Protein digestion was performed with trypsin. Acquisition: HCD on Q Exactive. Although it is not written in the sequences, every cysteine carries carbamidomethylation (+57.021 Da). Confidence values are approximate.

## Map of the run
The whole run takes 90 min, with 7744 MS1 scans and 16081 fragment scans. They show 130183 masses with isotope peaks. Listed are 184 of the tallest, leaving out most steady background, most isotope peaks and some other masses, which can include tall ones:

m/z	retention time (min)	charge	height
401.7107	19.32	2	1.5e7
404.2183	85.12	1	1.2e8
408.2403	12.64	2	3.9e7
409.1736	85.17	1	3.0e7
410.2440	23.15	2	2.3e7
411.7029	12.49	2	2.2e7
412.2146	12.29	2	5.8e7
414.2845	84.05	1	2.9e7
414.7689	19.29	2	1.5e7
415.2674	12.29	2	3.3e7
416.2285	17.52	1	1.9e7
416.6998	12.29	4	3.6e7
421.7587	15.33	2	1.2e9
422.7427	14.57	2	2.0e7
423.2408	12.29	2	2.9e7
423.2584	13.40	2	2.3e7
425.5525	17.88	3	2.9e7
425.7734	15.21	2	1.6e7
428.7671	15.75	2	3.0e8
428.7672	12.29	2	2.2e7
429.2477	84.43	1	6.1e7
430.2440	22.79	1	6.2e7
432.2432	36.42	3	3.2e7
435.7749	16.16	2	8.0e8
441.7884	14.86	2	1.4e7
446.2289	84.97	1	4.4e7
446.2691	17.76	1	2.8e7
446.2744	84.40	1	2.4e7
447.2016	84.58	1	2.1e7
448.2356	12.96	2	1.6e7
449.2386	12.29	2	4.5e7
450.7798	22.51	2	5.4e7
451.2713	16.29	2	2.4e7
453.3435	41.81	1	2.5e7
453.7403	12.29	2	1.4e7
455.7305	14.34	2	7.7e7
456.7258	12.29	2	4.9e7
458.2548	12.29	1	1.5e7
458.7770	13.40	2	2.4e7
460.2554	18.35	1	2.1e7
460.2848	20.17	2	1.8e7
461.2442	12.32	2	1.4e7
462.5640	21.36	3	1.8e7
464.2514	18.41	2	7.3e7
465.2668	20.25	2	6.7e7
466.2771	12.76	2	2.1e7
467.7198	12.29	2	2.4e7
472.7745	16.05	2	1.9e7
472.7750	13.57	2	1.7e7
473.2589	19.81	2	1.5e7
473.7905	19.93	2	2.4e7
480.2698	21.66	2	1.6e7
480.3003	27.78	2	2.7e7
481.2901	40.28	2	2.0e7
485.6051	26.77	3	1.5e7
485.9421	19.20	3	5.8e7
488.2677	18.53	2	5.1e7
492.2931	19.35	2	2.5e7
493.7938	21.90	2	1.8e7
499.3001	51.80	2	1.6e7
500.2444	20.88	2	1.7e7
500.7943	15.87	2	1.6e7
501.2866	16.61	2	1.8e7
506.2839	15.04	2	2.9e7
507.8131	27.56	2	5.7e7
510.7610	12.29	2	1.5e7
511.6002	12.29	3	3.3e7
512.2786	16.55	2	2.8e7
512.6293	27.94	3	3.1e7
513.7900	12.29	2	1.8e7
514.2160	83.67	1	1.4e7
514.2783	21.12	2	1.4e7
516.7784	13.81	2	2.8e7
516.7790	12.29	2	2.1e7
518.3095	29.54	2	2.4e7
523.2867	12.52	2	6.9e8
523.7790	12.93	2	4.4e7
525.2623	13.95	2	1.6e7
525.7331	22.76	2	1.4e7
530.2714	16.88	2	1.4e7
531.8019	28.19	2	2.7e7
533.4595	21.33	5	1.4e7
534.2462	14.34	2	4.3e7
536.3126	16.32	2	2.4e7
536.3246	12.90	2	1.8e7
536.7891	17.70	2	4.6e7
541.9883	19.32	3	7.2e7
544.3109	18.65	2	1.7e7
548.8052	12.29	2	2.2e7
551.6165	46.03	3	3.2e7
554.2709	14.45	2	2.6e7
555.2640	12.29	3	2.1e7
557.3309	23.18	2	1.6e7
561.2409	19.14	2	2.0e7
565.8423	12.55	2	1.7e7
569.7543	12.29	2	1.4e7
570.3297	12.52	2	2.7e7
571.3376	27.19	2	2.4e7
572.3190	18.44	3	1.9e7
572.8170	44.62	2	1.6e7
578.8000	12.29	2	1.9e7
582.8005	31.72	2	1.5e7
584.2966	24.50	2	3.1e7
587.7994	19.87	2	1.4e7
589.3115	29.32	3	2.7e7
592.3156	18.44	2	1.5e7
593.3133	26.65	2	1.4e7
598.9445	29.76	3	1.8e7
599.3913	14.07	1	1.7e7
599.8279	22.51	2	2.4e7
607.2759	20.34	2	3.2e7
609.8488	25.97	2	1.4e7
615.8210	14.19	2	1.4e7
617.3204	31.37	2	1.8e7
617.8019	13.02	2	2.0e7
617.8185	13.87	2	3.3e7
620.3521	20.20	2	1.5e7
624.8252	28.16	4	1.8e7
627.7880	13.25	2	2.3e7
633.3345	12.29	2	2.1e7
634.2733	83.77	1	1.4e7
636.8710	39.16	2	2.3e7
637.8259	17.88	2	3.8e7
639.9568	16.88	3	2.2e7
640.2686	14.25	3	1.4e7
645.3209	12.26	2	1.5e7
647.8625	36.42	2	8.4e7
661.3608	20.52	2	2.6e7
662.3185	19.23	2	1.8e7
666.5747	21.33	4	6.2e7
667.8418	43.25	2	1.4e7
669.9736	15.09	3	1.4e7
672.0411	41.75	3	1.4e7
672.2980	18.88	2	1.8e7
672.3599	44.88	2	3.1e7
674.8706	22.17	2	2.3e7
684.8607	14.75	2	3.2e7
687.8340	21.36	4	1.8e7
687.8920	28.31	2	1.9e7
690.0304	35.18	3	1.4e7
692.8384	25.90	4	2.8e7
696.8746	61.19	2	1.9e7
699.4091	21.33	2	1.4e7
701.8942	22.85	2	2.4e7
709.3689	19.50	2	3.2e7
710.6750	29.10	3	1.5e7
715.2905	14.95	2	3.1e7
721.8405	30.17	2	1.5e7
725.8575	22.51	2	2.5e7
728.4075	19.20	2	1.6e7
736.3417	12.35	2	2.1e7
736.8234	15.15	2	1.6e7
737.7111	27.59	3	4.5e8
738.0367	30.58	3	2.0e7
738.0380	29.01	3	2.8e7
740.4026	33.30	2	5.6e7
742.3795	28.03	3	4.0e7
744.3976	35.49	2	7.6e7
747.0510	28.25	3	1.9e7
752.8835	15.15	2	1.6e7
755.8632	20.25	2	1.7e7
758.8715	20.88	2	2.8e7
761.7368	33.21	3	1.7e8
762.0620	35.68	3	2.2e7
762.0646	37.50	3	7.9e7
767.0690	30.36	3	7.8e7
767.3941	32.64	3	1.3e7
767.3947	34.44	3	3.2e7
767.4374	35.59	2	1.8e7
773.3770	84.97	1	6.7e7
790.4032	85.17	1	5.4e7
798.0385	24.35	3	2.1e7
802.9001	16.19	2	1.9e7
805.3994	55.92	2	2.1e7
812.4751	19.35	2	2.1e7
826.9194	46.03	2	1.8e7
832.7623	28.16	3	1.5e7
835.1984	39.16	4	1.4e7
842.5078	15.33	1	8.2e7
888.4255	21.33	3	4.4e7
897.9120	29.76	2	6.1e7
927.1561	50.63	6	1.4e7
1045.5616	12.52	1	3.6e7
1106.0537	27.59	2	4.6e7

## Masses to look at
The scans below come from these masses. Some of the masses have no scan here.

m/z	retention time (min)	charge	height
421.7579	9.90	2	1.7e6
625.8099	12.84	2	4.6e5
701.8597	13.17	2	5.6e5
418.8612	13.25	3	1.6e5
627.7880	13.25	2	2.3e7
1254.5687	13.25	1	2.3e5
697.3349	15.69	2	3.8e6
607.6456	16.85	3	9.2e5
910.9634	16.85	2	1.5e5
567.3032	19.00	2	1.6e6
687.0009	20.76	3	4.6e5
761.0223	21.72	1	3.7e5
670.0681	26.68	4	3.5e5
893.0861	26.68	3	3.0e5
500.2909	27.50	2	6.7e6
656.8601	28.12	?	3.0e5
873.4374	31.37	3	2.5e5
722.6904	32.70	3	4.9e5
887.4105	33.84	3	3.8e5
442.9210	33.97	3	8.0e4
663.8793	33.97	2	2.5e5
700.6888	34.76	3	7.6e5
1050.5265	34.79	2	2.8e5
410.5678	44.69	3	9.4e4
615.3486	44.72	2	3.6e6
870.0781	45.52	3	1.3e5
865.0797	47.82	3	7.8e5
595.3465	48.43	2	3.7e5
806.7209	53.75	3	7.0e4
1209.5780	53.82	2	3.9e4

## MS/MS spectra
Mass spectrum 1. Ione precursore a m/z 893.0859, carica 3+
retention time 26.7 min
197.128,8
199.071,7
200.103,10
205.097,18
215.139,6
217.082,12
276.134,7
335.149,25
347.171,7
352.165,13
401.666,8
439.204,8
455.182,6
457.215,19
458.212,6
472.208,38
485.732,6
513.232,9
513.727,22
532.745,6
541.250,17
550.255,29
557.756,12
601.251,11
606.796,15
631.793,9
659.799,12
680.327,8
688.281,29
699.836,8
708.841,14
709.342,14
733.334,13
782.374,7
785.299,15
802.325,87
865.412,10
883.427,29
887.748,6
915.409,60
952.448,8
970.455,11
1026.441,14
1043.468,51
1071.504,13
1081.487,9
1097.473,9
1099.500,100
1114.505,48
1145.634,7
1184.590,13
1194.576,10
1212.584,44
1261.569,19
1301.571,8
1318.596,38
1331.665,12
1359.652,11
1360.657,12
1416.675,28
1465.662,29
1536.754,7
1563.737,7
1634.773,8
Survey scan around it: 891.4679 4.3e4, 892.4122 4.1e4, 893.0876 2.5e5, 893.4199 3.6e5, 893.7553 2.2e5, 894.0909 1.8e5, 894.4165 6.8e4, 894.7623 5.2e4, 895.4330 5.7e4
Peptide: ENGRPLTDSEIFGFAQINSEHCR, probability 0.99
Identified fragments:
b10 1099.500
y6 802.325
y7 915.409
y8 1043.468
y9 1114.505
b11 1212.584
y11 1318.596
y3 472.208
b8 883.427
b10++ 550.255
y5 688.281
y12 1465.662
b13 1416.675
y2 335.149
y8-NH3++ 513.727
b4 457.215
y10 1261.569
int FG 205.097
b10-H2O++ 541.250
b11++ 606.796
y6-NH3 785.299
y8-NH3 1026.441
b13++ isotope 709.342
b13++ 708.841
y12++ 733.334
a11 1184.590
a10 1071.504
int FGF 352.165
y9++ 557.756
b12 isotope 1360.657
int TD 217.082
y11++ 659.799
a12 1331.665
y4 601.251
b12 1359.652
b9 970.455
b11-H2O 1194.576
b8-H2O 865.412
int AQ 200.103
y8-H2O++ 513.232
b10-H2O 1081.487
y9-NH3 1097.473
y11-NH3 1301.571
b15 1634.773
b4-H2O 439.204
b12++ 680.327
b9-H2O 952.448
int LT-H2O 197.128
y6++ 401.666
b13-H2O++ 699.836
b14++ 782.374
int TD-H2O 199.071
int GFA 276.134
int FAQ 347.171
b14 1563.737
y7++ 458.212
b9++ 485.732
int LT 215.139
y3-NH3 455.182

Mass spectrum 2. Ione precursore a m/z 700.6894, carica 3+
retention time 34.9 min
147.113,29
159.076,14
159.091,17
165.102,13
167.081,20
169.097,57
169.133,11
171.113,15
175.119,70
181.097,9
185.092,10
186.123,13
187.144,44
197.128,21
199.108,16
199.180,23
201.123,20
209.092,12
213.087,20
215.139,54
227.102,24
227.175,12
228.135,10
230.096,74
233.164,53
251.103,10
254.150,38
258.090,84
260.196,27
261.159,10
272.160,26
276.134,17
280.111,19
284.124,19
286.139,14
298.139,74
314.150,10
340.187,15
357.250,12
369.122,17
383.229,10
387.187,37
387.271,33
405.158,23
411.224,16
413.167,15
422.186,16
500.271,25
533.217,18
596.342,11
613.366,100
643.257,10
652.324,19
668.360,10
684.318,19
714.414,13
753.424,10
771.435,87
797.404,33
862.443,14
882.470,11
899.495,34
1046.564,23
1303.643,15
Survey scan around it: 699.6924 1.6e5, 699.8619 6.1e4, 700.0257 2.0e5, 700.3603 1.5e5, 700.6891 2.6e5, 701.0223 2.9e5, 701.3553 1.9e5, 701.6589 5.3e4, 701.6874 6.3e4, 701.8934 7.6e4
Peptide: ITGLDPAEPCFQGTPELVR, probability 0.99
Identified fragments:
y5 613.366
y7 771.435
int PC 258.090
int PAE 298.139
int PC-CO 230.096
y1 175.119
int PA 169.097
b2 215.139
a2 187.144
b3-H2O 254.150
int TGLD 387.187
y8 899.495
b8 797.404
y3 387.271
b3 272.160
b5 500.271
int EP 227.102
y9 1046.564
int PCF 405.158
b2-H2O 197.128
int DP 213.087
int DPA 284.124
y11++ 652.324
int PCFQ 533.217
int FQ 276.134
int TP 199.108
y11 1303.643
int DPAE 413.167
int PEL 340.187
int GL 171.113
int TG 159.076
int GLD 286.139
y6 714.414
int EP-H2O 209.092
y8-NH3 882.470
y5-NH3 596.342
b7 668.360
y7-H2O 753.424
int DP-CO 185.092
int TP-H2O 181.097

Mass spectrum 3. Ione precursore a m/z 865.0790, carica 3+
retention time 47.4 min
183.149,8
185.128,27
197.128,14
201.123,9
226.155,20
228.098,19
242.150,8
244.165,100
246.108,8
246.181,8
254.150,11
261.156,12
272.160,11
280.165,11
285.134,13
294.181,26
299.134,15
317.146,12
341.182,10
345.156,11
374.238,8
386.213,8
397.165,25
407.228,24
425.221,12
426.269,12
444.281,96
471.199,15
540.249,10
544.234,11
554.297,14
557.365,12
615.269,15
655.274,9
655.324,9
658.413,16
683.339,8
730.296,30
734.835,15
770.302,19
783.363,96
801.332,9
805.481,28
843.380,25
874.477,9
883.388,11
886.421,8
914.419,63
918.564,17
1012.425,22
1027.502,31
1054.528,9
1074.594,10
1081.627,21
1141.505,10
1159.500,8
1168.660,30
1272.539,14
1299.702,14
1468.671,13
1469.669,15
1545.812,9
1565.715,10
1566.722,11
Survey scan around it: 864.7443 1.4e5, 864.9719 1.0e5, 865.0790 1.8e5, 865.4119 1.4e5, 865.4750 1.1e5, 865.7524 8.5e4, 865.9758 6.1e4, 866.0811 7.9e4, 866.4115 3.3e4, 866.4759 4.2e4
Peptide: MQHFADIALPPVMDDDIEFYPK selected as M+1, probability 0.99
Identified fragments:
y2 244.165
y13++ 783.363
b8 914.419
b9 1027.502
b6 730.296
int IA 185.128
int PPV 294.181
b3 397.165
b7 843.380
y3 407.228
y2-H2O 226.155
int HFAD 471.199
y12 isotope 1469.669
y12++ 734.835
b5 615.269
b5-H2O++ 299.134
int PV 197.128
y4 554.297
y10 1272.539
int HF 285.134
y12 1468.671
int PPVM 425.221
y13 isotope 1566.722
b4 544.234
y9 1141.505
int PPVMD 540.249
y13 1565.715
int PPVMDD 655.274
a8 886.421
y5 683.339

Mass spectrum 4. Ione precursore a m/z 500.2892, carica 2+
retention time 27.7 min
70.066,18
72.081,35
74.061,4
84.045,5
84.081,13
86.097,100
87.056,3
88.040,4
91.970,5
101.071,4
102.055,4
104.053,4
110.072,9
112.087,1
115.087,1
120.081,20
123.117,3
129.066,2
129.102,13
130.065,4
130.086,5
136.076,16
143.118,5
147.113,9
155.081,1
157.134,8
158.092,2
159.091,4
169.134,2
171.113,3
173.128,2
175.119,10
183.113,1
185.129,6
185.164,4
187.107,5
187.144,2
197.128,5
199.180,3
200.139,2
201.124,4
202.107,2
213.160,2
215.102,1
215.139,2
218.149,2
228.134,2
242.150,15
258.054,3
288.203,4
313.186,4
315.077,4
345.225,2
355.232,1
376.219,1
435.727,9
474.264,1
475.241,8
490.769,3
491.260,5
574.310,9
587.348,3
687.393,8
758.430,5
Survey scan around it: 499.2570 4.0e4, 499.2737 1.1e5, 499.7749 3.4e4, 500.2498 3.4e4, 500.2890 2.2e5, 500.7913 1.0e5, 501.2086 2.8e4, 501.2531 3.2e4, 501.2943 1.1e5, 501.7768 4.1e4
Peptide: AGLALVWNR, probability 0.98
Identified fragments:
immonium L/I 86.097
immonium V 72.081
b3 242.150
y1 175.119
y4 574.310
y5 687.393
y3 475.241
int LA-CO 157.134
int LA 185.129
int GL-CO 143.118
y6 758.430
int LV-CO 185.164
a2 101.071
b4 313.186
immonium W 159.091
immonium N 87.056
int GL 171.113
b2 129.066
int LV 213.160
y1-NH3 158.092
int GLAL 355.232
immonium R-NH3 112.087

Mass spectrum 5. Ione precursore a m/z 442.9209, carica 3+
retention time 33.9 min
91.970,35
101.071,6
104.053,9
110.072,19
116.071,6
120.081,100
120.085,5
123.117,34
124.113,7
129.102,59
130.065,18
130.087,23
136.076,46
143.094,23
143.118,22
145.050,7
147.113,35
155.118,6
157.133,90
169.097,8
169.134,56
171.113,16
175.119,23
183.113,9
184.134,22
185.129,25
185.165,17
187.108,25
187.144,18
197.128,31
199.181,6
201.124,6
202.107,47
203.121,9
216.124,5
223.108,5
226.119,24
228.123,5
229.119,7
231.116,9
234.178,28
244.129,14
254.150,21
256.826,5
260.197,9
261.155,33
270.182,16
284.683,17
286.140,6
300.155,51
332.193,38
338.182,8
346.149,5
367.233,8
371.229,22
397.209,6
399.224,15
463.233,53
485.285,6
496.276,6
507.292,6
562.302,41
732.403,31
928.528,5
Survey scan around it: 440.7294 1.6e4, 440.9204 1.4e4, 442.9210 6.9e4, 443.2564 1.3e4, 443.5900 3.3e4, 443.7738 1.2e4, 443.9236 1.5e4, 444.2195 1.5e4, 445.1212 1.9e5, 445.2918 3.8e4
Peptide: ALDVPVGLVMANK, probability 0.99
Identified fragments:
a2 157.133
y1-H2O 129.102
y4 463.233
b3 300.155
y5 562.302
y3 332.193
y1 147.113
y2 261.155
y7 732.403
b2 185.129
y1-NH3 130.087
a4 371.229
int PVG 254.150
int VGL 270.182
b4 399.224
y2-NH3 244.129
immonium M 104.053
int PVGL 367.233
b5 496.276
y9 928.528

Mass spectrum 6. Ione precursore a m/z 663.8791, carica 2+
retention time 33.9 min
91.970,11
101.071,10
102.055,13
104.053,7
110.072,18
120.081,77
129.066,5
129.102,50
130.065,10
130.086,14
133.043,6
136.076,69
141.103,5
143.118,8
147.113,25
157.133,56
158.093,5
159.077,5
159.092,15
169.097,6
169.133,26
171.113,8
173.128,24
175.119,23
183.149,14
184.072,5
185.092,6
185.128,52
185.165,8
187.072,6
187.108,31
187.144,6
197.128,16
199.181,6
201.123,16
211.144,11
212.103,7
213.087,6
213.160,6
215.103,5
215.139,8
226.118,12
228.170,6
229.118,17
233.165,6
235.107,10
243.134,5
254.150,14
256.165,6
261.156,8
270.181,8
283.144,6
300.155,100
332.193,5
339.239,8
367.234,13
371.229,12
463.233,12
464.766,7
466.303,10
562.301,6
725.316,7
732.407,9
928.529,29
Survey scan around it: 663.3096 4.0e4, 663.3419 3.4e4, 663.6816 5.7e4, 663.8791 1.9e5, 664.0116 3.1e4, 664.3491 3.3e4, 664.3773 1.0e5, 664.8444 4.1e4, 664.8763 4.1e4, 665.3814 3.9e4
Same neutral mass as scan 5, in a different charge state and at about the same time. Shared peaks include scan 5's b3, y1, y2, y3, y4, y5, y7 and y9.
Peptide: ALDVPVGLVMANK, probability 0.99
Identified fragments:
b3 300.155
a2 157.133
b2 185.128
y1-H2O 129.102
y9 928.529
y1 147.113
y1-NH3 130.086
int PVG 254.150
int PVGL 367.234
y4 463.233
int PVGLV 466.303
y7 732.407
y2 261.156
int VGL 270.181
immonium M 104.053
y9++ 464.766
y5 562.301
y3 332.193

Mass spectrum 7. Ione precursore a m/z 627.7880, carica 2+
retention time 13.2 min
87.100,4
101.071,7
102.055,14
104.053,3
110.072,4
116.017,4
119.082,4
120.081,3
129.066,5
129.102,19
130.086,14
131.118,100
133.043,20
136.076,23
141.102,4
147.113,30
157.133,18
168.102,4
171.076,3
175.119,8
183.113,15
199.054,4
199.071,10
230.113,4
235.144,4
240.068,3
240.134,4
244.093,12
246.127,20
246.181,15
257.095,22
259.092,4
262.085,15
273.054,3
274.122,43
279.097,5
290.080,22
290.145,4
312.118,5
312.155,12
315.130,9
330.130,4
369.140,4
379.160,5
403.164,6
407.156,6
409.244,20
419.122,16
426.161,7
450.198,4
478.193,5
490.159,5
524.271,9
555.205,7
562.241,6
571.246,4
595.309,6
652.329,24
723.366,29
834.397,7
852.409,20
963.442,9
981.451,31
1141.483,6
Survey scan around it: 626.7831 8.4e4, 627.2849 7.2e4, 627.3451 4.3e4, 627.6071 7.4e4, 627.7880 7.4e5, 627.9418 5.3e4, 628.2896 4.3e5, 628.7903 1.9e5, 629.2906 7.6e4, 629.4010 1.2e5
Peptide: LCEEAGADYVK, probability 0.99
Identified fragments:
b2 274.122
y9 981.451
y1 147.113
y7 723.366
y6 652.329
immonium Y 136.076
int CE 290.080
a2 246.127
y8 852.409
immonium C(cam) 133.043
y3 409.244
y1-H2O 129.102
int CEE 419.122
int CE-CO 262.085
y2 246.181
immonium E 102.055
y1-NH3 130.086
int GAD 244.093
y9-H2O 963.442
y4 524.271
int AGAD 315.130
int AG-CO 101.071
y8-H2O 834.397
b3 403.164
int GADY 407.156
y10-H2O++ 562.241
y10 1141.483
y5 595.309
int AG 129.066
int DY 279.097
int CEEA 490.159
int EEA-H2O 312.118
int EEA 330.130
int EE 259.092
y10++ 571.246

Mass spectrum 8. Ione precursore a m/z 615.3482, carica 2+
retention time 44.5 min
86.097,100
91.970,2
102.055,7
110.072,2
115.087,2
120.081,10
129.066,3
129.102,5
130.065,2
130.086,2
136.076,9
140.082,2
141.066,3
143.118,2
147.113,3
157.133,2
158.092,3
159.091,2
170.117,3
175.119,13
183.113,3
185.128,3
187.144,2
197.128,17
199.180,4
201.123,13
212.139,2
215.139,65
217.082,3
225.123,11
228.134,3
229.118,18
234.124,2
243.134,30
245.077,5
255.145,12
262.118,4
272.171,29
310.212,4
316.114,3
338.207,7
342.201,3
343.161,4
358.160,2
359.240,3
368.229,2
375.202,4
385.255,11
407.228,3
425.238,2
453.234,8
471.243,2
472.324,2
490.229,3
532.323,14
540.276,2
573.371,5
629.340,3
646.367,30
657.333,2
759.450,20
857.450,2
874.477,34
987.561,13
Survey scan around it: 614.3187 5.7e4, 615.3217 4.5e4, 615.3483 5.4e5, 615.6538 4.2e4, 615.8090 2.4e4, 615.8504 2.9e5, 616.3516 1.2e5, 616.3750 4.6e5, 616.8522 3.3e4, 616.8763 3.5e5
Peptide: ELIDINFLPR, probability 0.99
Identified fragments:
immonium L/I 86.097
a2 215.139
y7 874.477
b2 243.134
y5 646.367
y2 272.171
y6 759.450
int ID 229.118
y4 532.323
y1 175.119
y8 987.561
int ID-CO 201.123
y2-NH3 255.145
b2-H2O 225.123
y3 385.255
immonium F 120.081
b4-H2O 453.234
a1 102.055
b3-H2O 338.207
int DIN 343.161
int INF 375.202
int NF 262.118
int DINF 490.229
int IN 228.134
y5-NH3 629.340
int LID 342.201
y1-NH3 158.092
y3-NH3 368.229
b4 471.243
int NF-CO 234.124
y7-NH3 857.450

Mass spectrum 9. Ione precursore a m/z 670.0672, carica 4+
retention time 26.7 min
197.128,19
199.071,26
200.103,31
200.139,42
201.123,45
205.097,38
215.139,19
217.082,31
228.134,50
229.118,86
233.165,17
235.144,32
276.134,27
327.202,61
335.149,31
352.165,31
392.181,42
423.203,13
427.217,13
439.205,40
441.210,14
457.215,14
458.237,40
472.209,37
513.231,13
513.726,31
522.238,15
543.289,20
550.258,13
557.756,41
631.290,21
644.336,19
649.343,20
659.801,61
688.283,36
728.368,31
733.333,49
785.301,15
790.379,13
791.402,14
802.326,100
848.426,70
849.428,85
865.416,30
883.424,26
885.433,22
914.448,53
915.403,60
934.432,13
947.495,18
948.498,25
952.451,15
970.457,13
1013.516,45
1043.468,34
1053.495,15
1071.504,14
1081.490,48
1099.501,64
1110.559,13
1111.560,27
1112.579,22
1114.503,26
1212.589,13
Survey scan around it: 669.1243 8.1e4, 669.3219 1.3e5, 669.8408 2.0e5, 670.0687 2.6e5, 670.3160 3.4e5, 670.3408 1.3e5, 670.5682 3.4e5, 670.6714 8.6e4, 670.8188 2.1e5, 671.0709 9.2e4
The same neutral mass as scan 1, in a different charge state and at about the same time. The peaks in common include scan 1's y5, y6, y7, y8, y9, y9++, y11++ and y12++.
Peptide: ENGRPLTDSEIFGFAQINSEHCR, probability 0.99
Identified fragments:
y6 802.326
b10 1099.501
y11++ 659.801
y7 915.403
int IN 228.134
y12++ 733.333
b10-H2O 1081.490
int IN-CO 200.139
y9++ 557.756
b4-H2O 439.205
int FG 205.097
y3 472.209
y5 688.283
y8 1043.468
y8-NH3++ 513.726
y2 335.149
int FGF 352.165
int AQ 200.103
int TD 217.082
b8-H2O 865.416
int GFA 276.134
int TD-H2O 199.071
y9 1114.503
b8 883.424
y10++ 631.290
b6-H2O 649.343
int LT-H2O 197.128
int LT 215.139
b9-H2O 952.451
y6-NH3 785.301
y18-H2O++ 1053.495
y8++ 522.238
b4 457.215
a10 1071.504
b11 1212.589
b10++ 550.258
int PLTD 427.217
int FGFA 423.203
y8-H2O++ 513.231
b9 970.457

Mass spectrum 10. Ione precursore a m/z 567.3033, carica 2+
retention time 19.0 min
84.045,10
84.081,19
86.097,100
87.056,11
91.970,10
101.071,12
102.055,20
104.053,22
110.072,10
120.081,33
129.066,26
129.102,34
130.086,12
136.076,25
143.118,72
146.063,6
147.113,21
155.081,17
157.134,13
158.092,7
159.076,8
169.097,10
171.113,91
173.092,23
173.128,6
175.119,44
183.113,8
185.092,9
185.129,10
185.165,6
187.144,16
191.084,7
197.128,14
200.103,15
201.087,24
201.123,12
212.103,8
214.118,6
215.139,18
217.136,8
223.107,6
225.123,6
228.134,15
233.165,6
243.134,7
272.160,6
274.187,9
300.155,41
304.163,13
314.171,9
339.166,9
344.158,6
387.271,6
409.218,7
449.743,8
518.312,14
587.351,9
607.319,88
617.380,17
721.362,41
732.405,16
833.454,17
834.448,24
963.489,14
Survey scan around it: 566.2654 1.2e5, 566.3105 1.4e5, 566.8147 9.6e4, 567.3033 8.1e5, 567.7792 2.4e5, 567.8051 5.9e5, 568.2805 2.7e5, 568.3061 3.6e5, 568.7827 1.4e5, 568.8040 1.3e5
Peptide: AVEINDGLFR, probability 0.75
Identified fragments:
immonium L/I 86.097
b2 171.113
y5 607.319
a2 143.118
y1 175.119
b3 300.155
y6 721.362
immonium F 120.081
y7 834.448
immonium E 102.055
int EI-CO 215.139
int IN 228.134
y8 963.489
y5++ 304.163
immonium N 87.056
immonium E-H2O 84.045
y1-NH3 158.092
int EI 243.134
int EI-H2O 225.123
a3 272.160

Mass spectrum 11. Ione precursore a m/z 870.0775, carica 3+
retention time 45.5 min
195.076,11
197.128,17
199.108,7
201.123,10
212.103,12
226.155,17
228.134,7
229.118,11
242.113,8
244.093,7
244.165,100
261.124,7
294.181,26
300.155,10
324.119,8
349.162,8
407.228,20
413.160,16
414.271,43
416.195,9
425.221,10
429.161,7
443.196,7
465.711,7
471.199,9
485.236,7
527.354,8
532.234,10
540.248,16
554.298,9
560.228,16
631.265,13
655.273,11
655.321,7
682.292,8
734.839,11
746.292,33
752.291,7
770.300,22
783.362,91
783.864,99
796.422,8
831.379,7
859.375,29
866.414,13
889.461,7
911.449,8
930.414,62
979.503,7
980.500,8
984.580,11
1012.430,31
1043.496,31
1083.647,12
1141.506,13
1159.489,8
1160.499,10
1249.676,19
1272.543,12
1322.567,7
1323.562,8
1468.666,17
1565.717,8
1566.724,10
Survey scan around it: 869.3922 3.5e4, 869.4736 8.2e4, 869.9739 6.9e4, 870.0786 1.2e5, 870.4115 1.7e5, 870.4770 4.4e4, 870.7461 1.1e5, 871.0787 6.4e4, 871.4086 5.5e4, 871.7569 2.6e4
Peptide: M[Oxidation]QHFADIALPPVMDDDIEFYPK, probability 0.98
Identified fragments:
y2 244.165
y13++ isotope 783.864
y13++ 783.362
b8 930.414
b6 746.292
b9 1043.496
b7 859.375
int PPV 294.181
y3 407.228
y2-H2O 226.155
y12 1468.666
int PV 197.128
b4 560.228
b3 413.160
int PPVMD 540.248
y15-H2O++ 866.414
b5 631.265
y9 1141.506
y10 1272.543
b2-CH4SO 212.103
y12++ 734.839
int DI 229.118
int PPVMDD 655.273
int DI-CO 201.123
int PPVM 425.221
y13 isotope 1566.724
int ADI 300.155
a4 532.234
int HFAD 471.199
y4 554.298
y13 1565.717
y7 911.449
b6-CH4SO 682.292
y6 796.422
b9-CH4SO isotope 980.500
b3-CH4SO 349.162
b8++ 465.711
int YP 261.124
int PVMD 443.196
a7 831.379
b9-CH4SO 979.503

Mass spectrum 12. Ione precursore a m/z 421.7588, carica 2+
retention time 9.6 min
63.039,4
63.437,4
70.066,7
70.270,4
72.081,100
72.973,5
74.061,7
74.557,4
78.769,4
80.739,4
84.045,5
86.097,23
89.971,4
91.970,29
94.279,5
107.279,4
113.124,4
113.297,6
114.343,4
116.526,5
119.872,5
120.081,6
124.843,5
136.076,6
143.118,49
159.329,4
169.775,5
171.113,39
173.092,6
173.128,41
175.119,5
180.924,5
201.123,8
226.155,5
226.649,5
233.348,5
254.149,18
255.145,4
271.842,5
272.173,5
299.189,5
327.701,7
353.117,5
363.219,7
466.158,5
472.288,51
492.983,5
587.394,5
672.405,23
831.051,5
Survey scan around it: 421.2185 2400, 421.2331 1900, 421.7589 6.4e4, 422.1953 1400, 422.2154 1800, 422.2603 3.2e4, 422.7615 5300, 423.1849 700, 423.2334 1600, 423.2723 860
Peptide: unidentified

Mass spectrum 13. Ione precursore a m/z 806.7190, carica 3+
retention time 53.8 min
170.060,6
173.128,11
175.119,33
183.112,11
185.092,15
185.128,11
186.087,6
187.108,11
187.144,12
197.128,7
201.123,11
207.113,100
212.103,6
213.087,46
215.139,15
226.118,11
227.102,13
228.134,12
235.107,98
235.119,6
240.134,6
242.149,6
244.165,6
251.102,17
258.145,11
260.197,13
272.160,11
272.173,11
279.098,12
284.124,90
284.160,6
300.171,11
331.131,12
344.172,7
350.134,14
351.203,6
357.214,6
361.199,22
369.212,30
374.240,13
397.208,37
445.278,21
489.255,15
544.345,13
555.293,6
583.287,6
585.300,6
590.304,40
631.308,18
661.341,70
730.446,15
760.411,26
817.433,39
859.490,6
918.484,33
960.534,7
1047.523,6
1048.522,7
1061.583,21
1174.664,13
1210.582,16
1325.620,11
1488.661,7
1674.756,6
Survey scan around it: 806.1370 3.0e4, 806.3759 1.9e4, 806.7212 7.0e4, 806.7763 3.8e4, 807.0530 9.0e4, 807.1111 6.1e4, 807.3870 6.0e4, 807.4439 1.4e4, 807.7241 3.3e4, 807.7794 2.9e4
Peptide: AYIPDAIWYDYETGVATQWR, probability 0.99
Identified fragments:
a2 207.113
b2 235.107
int PDA 284.124
y5 661.341
int PD 213.087
y4 590.304
y7 817.433
int IPDA 397.208
y1 175.119
y8 918.484
y6 760.411
y2 361.199
b6 631.308
int YD-CO 251.102
y10 1210.582
int PD-CO 185.092
y3 489.255
int GVA 228.134
int YD 279.098
int AI 185.128
y11 1325.620
int IW 300.171
int VAT 272.160
int TGV 258.145
y2-NH3 344.172
y9 isotope 1048.522
y12 1488.661
int PDAIW 583.287
int TGV-H2O 240.134
y9 1047.523
y13 1674.756

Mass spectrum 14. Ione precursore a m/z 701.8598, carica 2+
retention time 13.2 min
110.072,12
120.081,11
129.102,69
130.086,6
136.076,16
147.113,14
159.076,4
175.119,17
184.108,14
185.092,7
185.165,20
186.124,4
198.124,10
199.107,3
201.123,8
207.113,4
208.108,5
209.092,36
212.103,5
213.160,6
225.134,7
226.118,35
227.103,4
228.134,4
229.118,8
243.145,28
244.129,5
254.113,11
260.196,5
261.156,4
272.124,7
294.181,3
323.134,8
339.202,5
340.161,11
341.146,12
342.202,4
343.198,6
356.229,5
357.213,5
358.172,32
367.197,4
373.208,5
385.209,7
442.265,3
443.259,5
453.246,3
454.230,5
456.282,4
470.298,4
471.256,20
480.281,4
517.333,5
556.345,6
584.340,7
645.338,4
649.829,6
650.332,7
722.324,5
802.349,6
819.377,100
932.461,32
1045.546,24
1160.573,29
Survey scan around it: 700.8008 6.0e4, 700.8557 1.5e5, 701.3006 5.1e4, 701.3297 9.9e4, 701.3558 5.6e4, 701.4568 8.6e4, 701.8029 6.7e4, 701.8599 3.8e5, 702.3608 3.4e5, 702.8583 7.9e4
Peptide: NKDILPNTNMSR, probability 0.99
Identified fragments:
y7 819.377
b2-NH3 226.118
y8 932.461
b3 358.172
y10 1160.573
b2 243.145
y9 1045.546
b4 471.256
y1 175.119
int PN-CO 184.108
b3-NH3 341.146
b3-H2O 340.161
int DI 229.118
int DI-CO 201.123
b2-H2O 225.134
b5 584.340
y7-NH3 802.349
a5 556.345
int KD 244.129
int PN 212.103
b4-NH3 454.230
int KDI 357.213
a4 443.259
y6 722.324
int KDIL 470.298
int DIL 342.202
b4-H2O 453.246

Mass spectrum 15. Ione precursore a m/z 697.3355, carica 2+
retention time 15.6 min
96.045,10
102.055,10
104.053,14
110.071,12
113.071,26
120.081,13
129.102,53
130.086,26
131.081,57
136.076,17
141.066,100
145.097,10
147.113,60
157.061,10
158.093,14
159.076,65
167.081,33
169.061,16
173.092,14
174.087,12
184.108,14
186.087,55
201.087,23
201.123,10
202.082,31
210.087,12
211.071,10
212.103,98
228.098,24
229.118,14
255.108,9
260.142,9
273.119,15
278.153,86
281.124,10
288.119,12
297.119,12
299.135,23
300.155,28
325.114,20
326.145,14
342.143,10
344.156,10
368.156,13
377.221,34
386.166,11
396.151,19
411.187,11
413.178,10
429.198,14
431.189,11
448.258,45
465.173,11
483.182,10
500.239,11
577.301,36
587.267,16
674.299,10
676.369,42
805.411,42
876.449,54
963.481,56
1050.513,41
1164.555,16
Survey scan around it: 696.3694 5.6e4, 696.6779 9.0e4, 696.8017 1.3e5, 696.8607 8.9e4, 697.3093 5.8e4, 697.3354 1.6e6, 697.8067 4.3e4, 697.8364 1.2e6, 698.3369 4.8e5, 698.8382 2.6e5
Peptide: GTANSSAEVEAVMK, probability 0.99
Identified fragments:
b2-H2O 141.066
b3-H2O 212.103
y2 278.153
b2 159.076
y1 147.113
a2 131.081
y9 963.481
int AN 186.087
y8 876.449
y1-H2O 129.102
y4 448.258
y7 805.411
y6 676.369
y10 1050.513
y5 577.301
y3 377.221
int NS 202.082
int AEV 300.155
y1-NH3 130.086
int AE 201.087
y11 1164.555
int ANS 273.119
immonium M 104.053
int AEVE 429.198
int EV 229.118
b4-H2O 326.145
int AN-CO 158.093
int TA 173.092
int SAE 288.119
int NS-CO 174.087
b5 431.189
int TA-CO 145.097
immonium E 102.055
b5-H2O 413.178
b4 344.156
int EV-CO 201.123
y2-H2O 260.142
int ANS-H2O 255.108

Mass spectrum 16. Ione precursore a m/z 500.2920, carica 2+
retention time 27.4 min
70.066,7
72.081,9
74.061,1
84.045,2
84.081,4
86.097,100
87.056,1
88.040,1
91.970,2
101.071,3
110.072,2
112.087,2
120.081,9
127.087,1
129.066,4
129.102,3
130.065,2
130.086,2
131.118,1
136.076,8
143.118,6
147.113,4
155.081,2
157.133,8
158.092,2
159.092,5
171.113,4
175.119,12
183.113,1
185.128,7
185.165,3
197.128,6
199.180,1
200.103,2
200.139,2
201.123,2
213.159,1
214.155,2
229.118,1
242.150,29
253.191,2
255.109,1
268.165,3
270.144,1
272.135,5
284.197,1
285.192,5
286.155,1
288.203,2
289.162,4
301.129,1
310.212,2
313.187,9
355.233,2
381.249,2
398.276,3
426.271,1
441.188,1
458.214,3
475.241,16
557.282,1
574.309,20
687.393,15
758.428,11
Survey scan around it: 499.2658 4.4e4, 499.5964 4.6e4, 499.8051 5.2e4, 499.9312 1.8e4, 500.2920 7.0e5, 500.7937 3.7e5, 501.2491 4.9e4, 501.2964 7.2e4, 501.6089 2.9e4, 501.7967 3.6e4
The same precursor as scan 4 and at about the same time. Shared peaks include that scan's b2, b3, b4, y1, y3, y4, y5 and y6.
Peptide: AGLALVWNR, probability 0.99
Identified fragments:
immonium L/I 86.097
b3 242.150
y4 574.309
y3 475.241
y5 687.393
y1 175.119
y6 758.428
b4 313.187
immonium V 72.081
int LA-CO 157.133
int LA 185.128
int GL-CO 143.118
immonium W 159.092
a4 285.192
y2-NH3 272.135
y2 289.162
b2 129.066
int GL 171.113
int LV-CO 185.165
a2 101.071
a5 398.276
y3-NH3 458.214
y1-NH3 158.092
int GLAL 355.233
a3 214.155
immonium R-NH3 112.087
int LV 213.159
y4-NH3 557.282
b5 426.271
immonium N 87.056
int VW 286.155
int ALV 284.197
int WN 301.129

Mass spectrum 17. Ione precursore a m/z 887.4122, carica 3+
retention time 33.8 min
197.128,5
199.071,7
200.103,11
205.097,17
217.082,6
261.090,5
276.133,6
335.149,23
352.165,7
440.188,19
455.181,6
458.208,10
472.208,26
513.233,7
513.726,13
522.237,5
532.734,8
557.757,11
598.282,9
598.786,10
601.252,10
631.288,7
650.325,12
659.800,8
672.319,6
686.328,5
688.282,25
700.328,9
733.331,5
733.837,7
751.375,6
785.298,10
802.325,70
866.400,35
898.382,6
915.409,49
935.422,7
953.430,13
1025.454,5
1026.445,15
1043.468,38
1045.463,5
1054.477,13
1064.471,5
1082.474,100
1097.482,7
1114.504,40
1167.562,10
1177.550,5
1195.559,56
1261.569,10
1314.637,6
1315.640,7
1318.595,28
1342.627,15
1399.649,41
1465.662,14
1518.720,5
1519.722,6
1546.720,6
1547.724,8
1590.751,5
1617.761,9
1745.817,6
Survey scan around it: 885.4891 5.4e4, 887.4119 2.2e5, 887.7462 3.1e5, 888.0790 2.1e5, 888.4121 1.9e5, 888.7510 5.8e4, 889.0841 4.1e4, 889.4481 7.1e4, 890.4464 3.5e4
Compared with scan 1, the neutral mass is about 17.02 Da lighter. Shared peaks include scan 1's y8, y9, y9++, y10, y11, y11++, y12 and y12++. Shifted by that mass: that scan's b4 to 440.188, b8 to 866.400, b9 to 953.430, b10 to 1082.474, b11 to 1195.559.
Peptide: EN[Ammonia-loss]GRPLTDSEIFGFAQINSEHCR, probability 0.70
Identified fragments:
b10 1082.474
y6 802.325
b11 1195.559
y7 915.409
b13 1399.649
y9 1114.504
y8 1043.468
b8 866.400
y11 1318.595
y3 472.208
y5 688.282
y2 335.149
b4 440.188
int FG 205.097
y8-NH3 1026.445
b12 1342.627
y12 1465.662
a10 1054.477
y8-NH3++ 513.726
b9 953.430
b6 650.325
int AQ 200.103
y9++ 557.757
b11++ isotope 598.786
y7++ 458.208
a11 1167.562
y4 601.252
y6-NH3 785.298
y10 1261.569
b11++ 598.282
b15 1617.761
b13++ 700.328
b14 isotope 1547.724
y11++ 659.800
b10-H2O++ 532.734
y12++ isotope 733.837
a2 199.071
y10++ 631.288
y8-H2O++ 513.233
int FGF 352.165
a12 isotope 1315.640
y9-NH3 1097.482
b9-H2O 935.422
y3-NH3 455.181
b14 1546.720
b16 1745.817
int TD 217.082
int GFA 276.133
a12 1314.637
b7 751.375
y7-NH3 898.382
a14 isotope 1519.722
b10-H2O 1064.471
y12++ 733.331
y8++ 522.237
y8-H2O 1025.454
b11-H2O 1177.550
a14 1518.720

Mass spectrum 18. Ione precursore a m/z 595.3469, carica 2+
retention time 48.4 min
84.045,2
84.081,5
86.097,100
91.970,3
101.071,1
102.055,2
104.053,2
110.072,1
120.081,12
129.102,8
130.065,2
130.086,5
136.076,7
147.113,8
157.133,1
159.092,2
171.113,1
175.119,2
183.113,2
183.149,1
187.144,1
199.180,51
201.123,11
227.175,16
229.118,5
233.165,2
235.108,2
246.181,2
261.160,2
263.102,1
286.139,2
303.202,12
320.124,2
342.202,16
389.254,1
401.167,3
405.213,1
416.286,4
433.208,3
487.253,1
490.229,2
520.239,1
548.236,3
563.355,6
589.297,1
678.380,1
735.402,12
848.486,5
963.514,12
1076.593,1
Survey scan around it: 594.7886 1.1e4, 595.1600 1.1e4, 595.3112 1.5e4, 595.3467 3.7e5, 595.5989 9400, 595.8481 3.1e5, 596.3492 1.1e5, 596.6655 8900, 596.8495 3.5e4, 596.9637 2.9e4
Peptide: LLDIGDFIGVK, probability 0.99
Identified fragments:
immonium L/I 86.097
a2 199.180
b3 342.202
b2 227.175
y3 303.202
y9 963.514
immonium F 120.081
y7 735.402
int LD-CO 201.123
y1-H2O 129.102
y1 147.113
y5 563.355
y8 848.486
immonium K-NH3 84.081
int LD 229.118
y1-NH3 130.086
y4 416.286
int IGDF 433.208
int DIGD 401.167
int DIG 286.139
int GDF 320.124
int DF-CO 235.108
int FI-CO 233.165
int FI 261.160
y2 246.181
y6 678.380
y10 1076.593
int IG 171.113
int DF 263.102

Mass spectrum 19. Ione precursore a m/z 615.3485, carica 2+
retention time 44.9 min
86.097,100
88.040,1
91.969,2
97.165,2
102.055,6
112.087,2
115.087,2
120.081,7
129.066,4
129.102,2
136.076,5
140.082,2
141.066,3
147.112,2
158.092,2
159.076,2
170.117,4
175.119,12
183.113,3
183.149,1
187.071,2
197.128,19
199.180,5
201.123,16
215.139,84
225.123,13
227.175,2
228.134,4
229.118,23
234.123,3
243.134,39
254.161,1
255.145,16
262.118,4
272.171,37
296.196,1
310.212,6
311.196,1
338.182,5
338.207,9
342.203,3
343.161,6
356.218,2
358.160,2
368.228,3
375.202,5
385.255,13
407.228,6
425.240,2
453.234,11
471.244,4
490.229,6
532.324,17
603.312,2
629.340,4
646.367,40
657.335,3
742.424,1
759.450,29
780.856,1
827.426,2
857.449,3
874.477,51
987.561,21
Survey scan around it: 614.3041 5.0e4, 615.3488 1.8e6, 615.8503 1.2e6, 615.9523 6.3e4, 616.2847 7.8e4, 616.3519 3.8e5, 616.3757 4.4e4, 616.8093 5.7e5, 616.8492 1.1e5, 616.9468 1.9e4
Same precursor as scan 8 and at about the same time. Recurring here: scan 8's y1, y2, y3, y4, y5, y6, y7 and y8.
Peptide: ELIDINFLPR, probability 0.99
Identified fragments:
immonium L/I 86.097
a2 215.139
y7 874.477
y5 646.367
b2 243.134
y2 272.171
y6 759.450
int ID 229.118
y8 987.561
y4 532.324
y2-NH3 255.145
int ID-CO 201.123
b2-H2O 225.123
y3 385.255
y1 175.119
b4-H2O 453.234
b3-H2O 338.207
immonium F 120.081
int DIN 343.161
int DINF 490.229
a1 102.055
int LI-CO 199.180
int INF 375.202
y5-NH3 629.340
b4 471.244
int IN 228.134
int NF 262.118
int LID 342.203
y3-NH3 368.228
int NF-CO 234.123
y7-NH3 857.449
y1-NH3 158.092
b7-H2O 827.426
immonium R-NH3 112.087
int LI 227.175
b3 356.218
y2-H2O 254.161
y6-NH3 742.424
immonium D 88.040

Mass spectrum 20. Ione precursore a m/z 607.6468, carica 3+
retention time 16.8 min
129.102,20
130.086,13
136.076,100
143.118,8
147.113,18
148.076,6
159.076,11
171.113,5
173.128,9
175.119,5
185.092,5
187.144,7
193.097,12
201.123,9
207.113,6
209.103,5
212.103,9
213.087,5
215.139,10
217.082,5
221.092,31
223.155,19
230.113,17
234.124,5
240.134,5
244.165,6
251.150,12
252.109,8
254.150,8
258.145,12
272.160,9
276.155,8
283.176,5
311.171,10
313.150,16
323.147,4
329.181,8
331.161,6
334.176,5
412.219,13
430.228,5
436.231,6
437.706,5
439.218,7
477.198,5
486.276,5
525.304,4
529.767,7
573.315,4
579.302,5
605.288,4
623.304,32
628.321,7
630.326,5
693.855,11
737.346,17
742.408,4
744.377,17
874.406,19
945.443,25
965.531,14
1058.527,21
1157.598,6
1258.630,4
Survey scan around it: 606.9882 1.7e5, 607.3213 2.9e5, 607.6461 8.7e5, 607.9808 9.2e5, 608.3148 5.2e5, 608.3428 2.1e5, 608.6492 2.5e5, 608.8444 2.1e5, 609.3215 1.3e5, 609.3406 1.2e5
Peptide: YGITGATVIAHNPSYEK, probability 0.99
Identified fragments:
immonium Y 136.076
y5 623.304
b2 221.092
y8 945.443
y9 1058.527
y1-H2O 129.102
y7 874.406
y1 147.113
int TGA 230.113
y6 737.346
y14++ 744.377
y1-NH3 130.086
y2-H2O 258.145
a2 193.097
y13++ 693.855
int TG 159.076
int IT 215.139
int NP 212.103
int TV-CO 173.128
int TV 201.123
int GIT 272.160
int GI-CO 143.118
y2 276.155
int HN 252.109
int GIT-H2O 254.150
int GITG 329.181
y9++ 529.767
y3 439.218
int IT-CO 187.144
y10 1157.598
int TGAT 331.161
int IAHN 436.231
int PS 185.092
int GI 171.113
int PSYE 477.198
b3 334.176
y10++ 579.302
int AH 209.103
y7++ 437.706
int AHN 323.147
y5-H2O 605.288

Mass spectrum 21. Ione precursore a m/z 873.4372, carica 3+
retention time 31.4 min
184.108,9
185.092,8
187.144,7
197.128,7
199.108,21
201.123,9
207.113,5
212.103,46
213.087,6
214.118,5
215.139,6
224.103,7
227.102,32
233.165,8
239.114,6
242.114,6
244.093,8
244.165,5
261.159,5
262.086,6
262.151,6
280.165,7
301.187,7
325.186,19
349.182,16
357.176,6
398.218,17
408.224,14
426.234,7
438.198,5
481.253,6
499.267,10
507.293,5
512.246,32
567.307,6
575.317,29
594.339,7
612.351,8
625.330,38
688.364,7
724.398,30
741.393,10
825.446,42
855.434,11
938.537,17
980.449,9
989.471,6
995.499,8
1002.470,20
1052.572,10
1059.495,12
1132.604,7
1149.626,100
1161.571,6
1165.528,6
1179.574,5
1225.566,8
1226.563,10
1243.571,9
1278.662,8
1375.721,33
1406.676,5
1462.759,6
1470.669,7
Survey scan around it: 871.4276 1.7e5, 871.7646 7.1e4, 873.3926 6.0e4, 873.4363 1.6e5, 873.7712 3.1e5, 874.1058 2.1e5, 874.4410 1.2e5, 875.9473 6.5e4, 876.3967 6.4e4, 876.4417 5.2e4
Peptide: FLHTLENM[Oxidation]GPSPEPNLTVLYSSR, probability 0.99
Identified fragments:
y10 1149.626
int PN 212.103
y7 825.446
y5 625.330
y12 1375.721
y4 512.246
int PE 227.102
y6 724.398
y10++ 575.317
int PE-CO 199.108
b8 1002.470
int PNL 325.186
y8 938.537
b3 398.218
y3 349.182
b9 1059.495
b7 855.434
b4 499.267
y9 1052.572
b6 741.393
b11-H2O isotope 1226.563
int TV 201.123
b11 1243.571
int PN-CO 184.108
int EN 244.093
int PS 185.092
b11-H2O 1225.566
a2 233.165
b9-CH4SO 995.499
b5 612.351
y11 1278.662
int TL-CO 187.144
y10-NH3 1132.604
b5-H2O 594.339
y12++ 688.364
int PNLT 426.234
int GPS-H2O 224.103
int TL-H2O 197.128
int LEN 357.176
b4-H2O 481.253
int HT 239.114
int GPS 242.114
int TL 215.139
y2 262.151
int NM[Oxidation] 262.086
y13 1462.759
b2 261.159
y21++ 1179.574
int PEPN 438.198

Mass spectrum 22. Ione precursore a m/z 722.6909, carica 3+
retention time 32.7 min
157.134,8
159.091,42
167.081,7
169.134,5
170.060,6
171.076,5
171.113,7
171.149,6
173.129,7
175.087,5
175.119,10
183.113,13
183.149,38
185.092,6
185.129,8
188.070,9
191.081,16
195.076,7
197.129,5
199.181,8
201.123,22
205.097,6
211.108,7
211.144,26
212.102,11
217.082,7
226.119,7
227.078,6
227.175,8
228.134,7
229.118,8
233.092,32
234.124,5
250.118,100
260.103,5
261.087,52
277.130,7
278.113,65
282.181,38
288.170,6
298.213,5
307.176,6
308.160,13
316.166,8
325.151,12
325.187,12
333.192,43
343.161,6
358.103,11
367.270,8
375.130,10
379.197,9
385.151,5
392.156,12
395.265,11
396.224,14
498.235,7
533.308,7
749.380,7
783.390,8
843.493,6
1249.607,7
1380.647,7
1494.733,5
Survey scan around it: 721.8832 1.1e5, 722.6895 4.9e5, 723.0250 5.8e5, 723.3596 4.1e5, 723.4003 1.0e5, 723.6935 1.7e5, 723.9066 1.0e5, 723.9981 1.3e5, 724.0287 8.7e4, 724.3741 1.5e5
Peptide: NYNPLALMEENKSETVWK, probability 0.90
Identified fragments:
a2 250.118
b2 278.113
b2-NH3 261.087
y2 333.192
immonium W 159.091
int PL-CO 183.149
int PLA 282.181
int PL 211.144
int TV 201.123
int NPLA 396.224
int TV-H2O 183.113
int NPL 325.187
b3 392.156
int PLAL 395.265
int NP 212.102
b3-NH3 375.130
int LA-CO 157.134
int LA 185.129
y2-NH3 316.166
y10 1249.607
int SE 217.082
y6 749.380
y4 533.308
int TV-CO 173.129
y11 1380.647
b2-H2O 260.103
int LAL 298.213

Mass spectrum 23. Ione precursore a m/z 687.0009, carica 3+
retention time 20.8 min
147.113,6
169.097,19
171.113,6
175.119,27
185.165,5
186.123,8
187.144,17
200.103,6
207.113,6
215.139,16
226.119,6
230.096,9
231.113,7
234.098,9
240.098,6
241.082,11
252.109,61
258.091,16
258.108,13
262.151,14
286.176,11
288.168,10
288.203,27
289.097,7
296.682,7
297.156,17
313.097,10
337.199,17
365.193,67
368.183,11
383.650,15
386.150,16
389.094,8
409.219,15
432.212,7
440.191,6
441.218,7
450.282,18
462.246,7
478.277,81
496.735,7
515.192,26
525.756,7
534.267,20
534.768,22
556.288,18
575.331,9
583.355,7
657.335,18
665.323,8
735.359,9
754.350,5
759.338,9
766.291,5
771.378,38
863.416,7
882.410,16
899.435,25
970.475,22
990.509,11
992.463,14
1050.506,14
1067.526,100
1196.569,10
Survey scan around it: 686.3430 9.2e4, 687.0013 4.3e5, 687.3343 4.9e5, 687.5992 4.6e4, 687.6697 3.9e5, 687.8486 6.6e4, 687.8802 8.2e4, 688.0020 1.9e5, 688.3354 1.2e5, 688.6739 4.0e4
Peptide: GGHILPCQEPAQNTFFSR, probability 0.99
Identified fragments:
y9 1067.526
b5 478.277
b4 365.193
b3 252.109
y6 771.378
y1 175.119
int PCQE 515.192
y7 899.435
y9++ isotope 534.768
y8 970.475
y9++ 534.267
int PA 169.097
a5 450.282
y4 556.288
y5 657.335
int PAQ 297.156
a4 337.199
int PC 258.091
int PCQ 386.150
y7-NH3 882.410
y3 409.219
y2 262.151
b9 992.463
y9-NH3 1050.506
int QE 258.108
b7++ 368.183
y10 1196.569
b6++ 288.168
b7 735.359
b3-H2O 234.098
int PC-CO 230.096
b6 575.331
b8 863.416
y9-NH3++ 525.756
y7-H2O++ 441.218
int CQ 289.097
b8++ 432.212
b9++ 496.735
int QE-H2O 240.098
int AQ 200.103
y6-NH3 754.350

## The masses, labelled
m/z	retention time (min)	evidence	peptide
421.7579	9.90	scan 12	unknown
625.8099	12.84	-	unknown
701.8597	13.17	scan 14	NKDILPNTNMSR
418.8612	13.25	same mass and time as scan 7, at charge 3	LCEEAGADYVK
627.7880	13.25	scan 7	LCEEAGADYVK
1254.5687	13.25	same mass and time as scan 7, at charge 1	LCEEAGADYVK
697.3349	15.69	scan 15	GTANSSAEVEAVMK
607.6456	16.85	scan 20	YGITGATVIAHNPSYEK
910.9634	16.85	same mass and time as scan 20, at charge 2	YGITGATVIAHNPSYEK
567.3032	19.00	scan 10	AVEINDGLFR (uncertain)
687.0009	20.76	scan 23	GGHILPCQEPAQNTFFSR
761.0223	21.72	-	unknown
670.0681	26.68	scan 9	ENGRPLTDSEIFGFAQINSEHCR
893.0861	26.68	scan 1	ENGRPLTDSEIFGFAQINSEHCR
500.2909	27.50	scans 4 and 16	AGLALVWNR
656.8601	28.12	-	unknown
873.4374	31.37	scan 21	FLHTLENM[Oxidation]GPSPEPNLTVLYSSR
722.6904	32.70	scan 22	NYNPLALMEENKSETVWK
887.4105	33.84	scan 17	EN[Ammonia-loss]GRPLTDSEIFGFAQINSEHCR (uncertain)
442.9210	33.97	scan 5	ALDVPVGLVMANK
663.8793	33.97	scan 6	ALDVPVGLVMANK
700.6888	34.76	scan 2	ITGLDPAEPCFQGTPELVR
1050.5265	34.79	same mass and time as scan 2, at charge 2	ITGLDPAEPCFQGTPELVR
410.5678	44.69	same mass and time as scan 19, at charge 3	ELIDINFLPR
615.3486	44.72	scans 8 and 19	ELIDINFLPR
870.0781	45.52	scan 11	M[Oxidation]QHFADIALPPVMDDDIEFYPK
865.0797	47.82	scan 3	MQHFADIALPPVMDDDIEFYPK selected as M+1
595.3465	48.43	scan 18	LLDIGDFIGVK
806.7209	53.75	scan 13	AYIPDAIWYDYETGVATQWR
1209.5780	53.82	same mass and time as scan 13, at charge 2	AYIPDAIWYDYETGVATQWR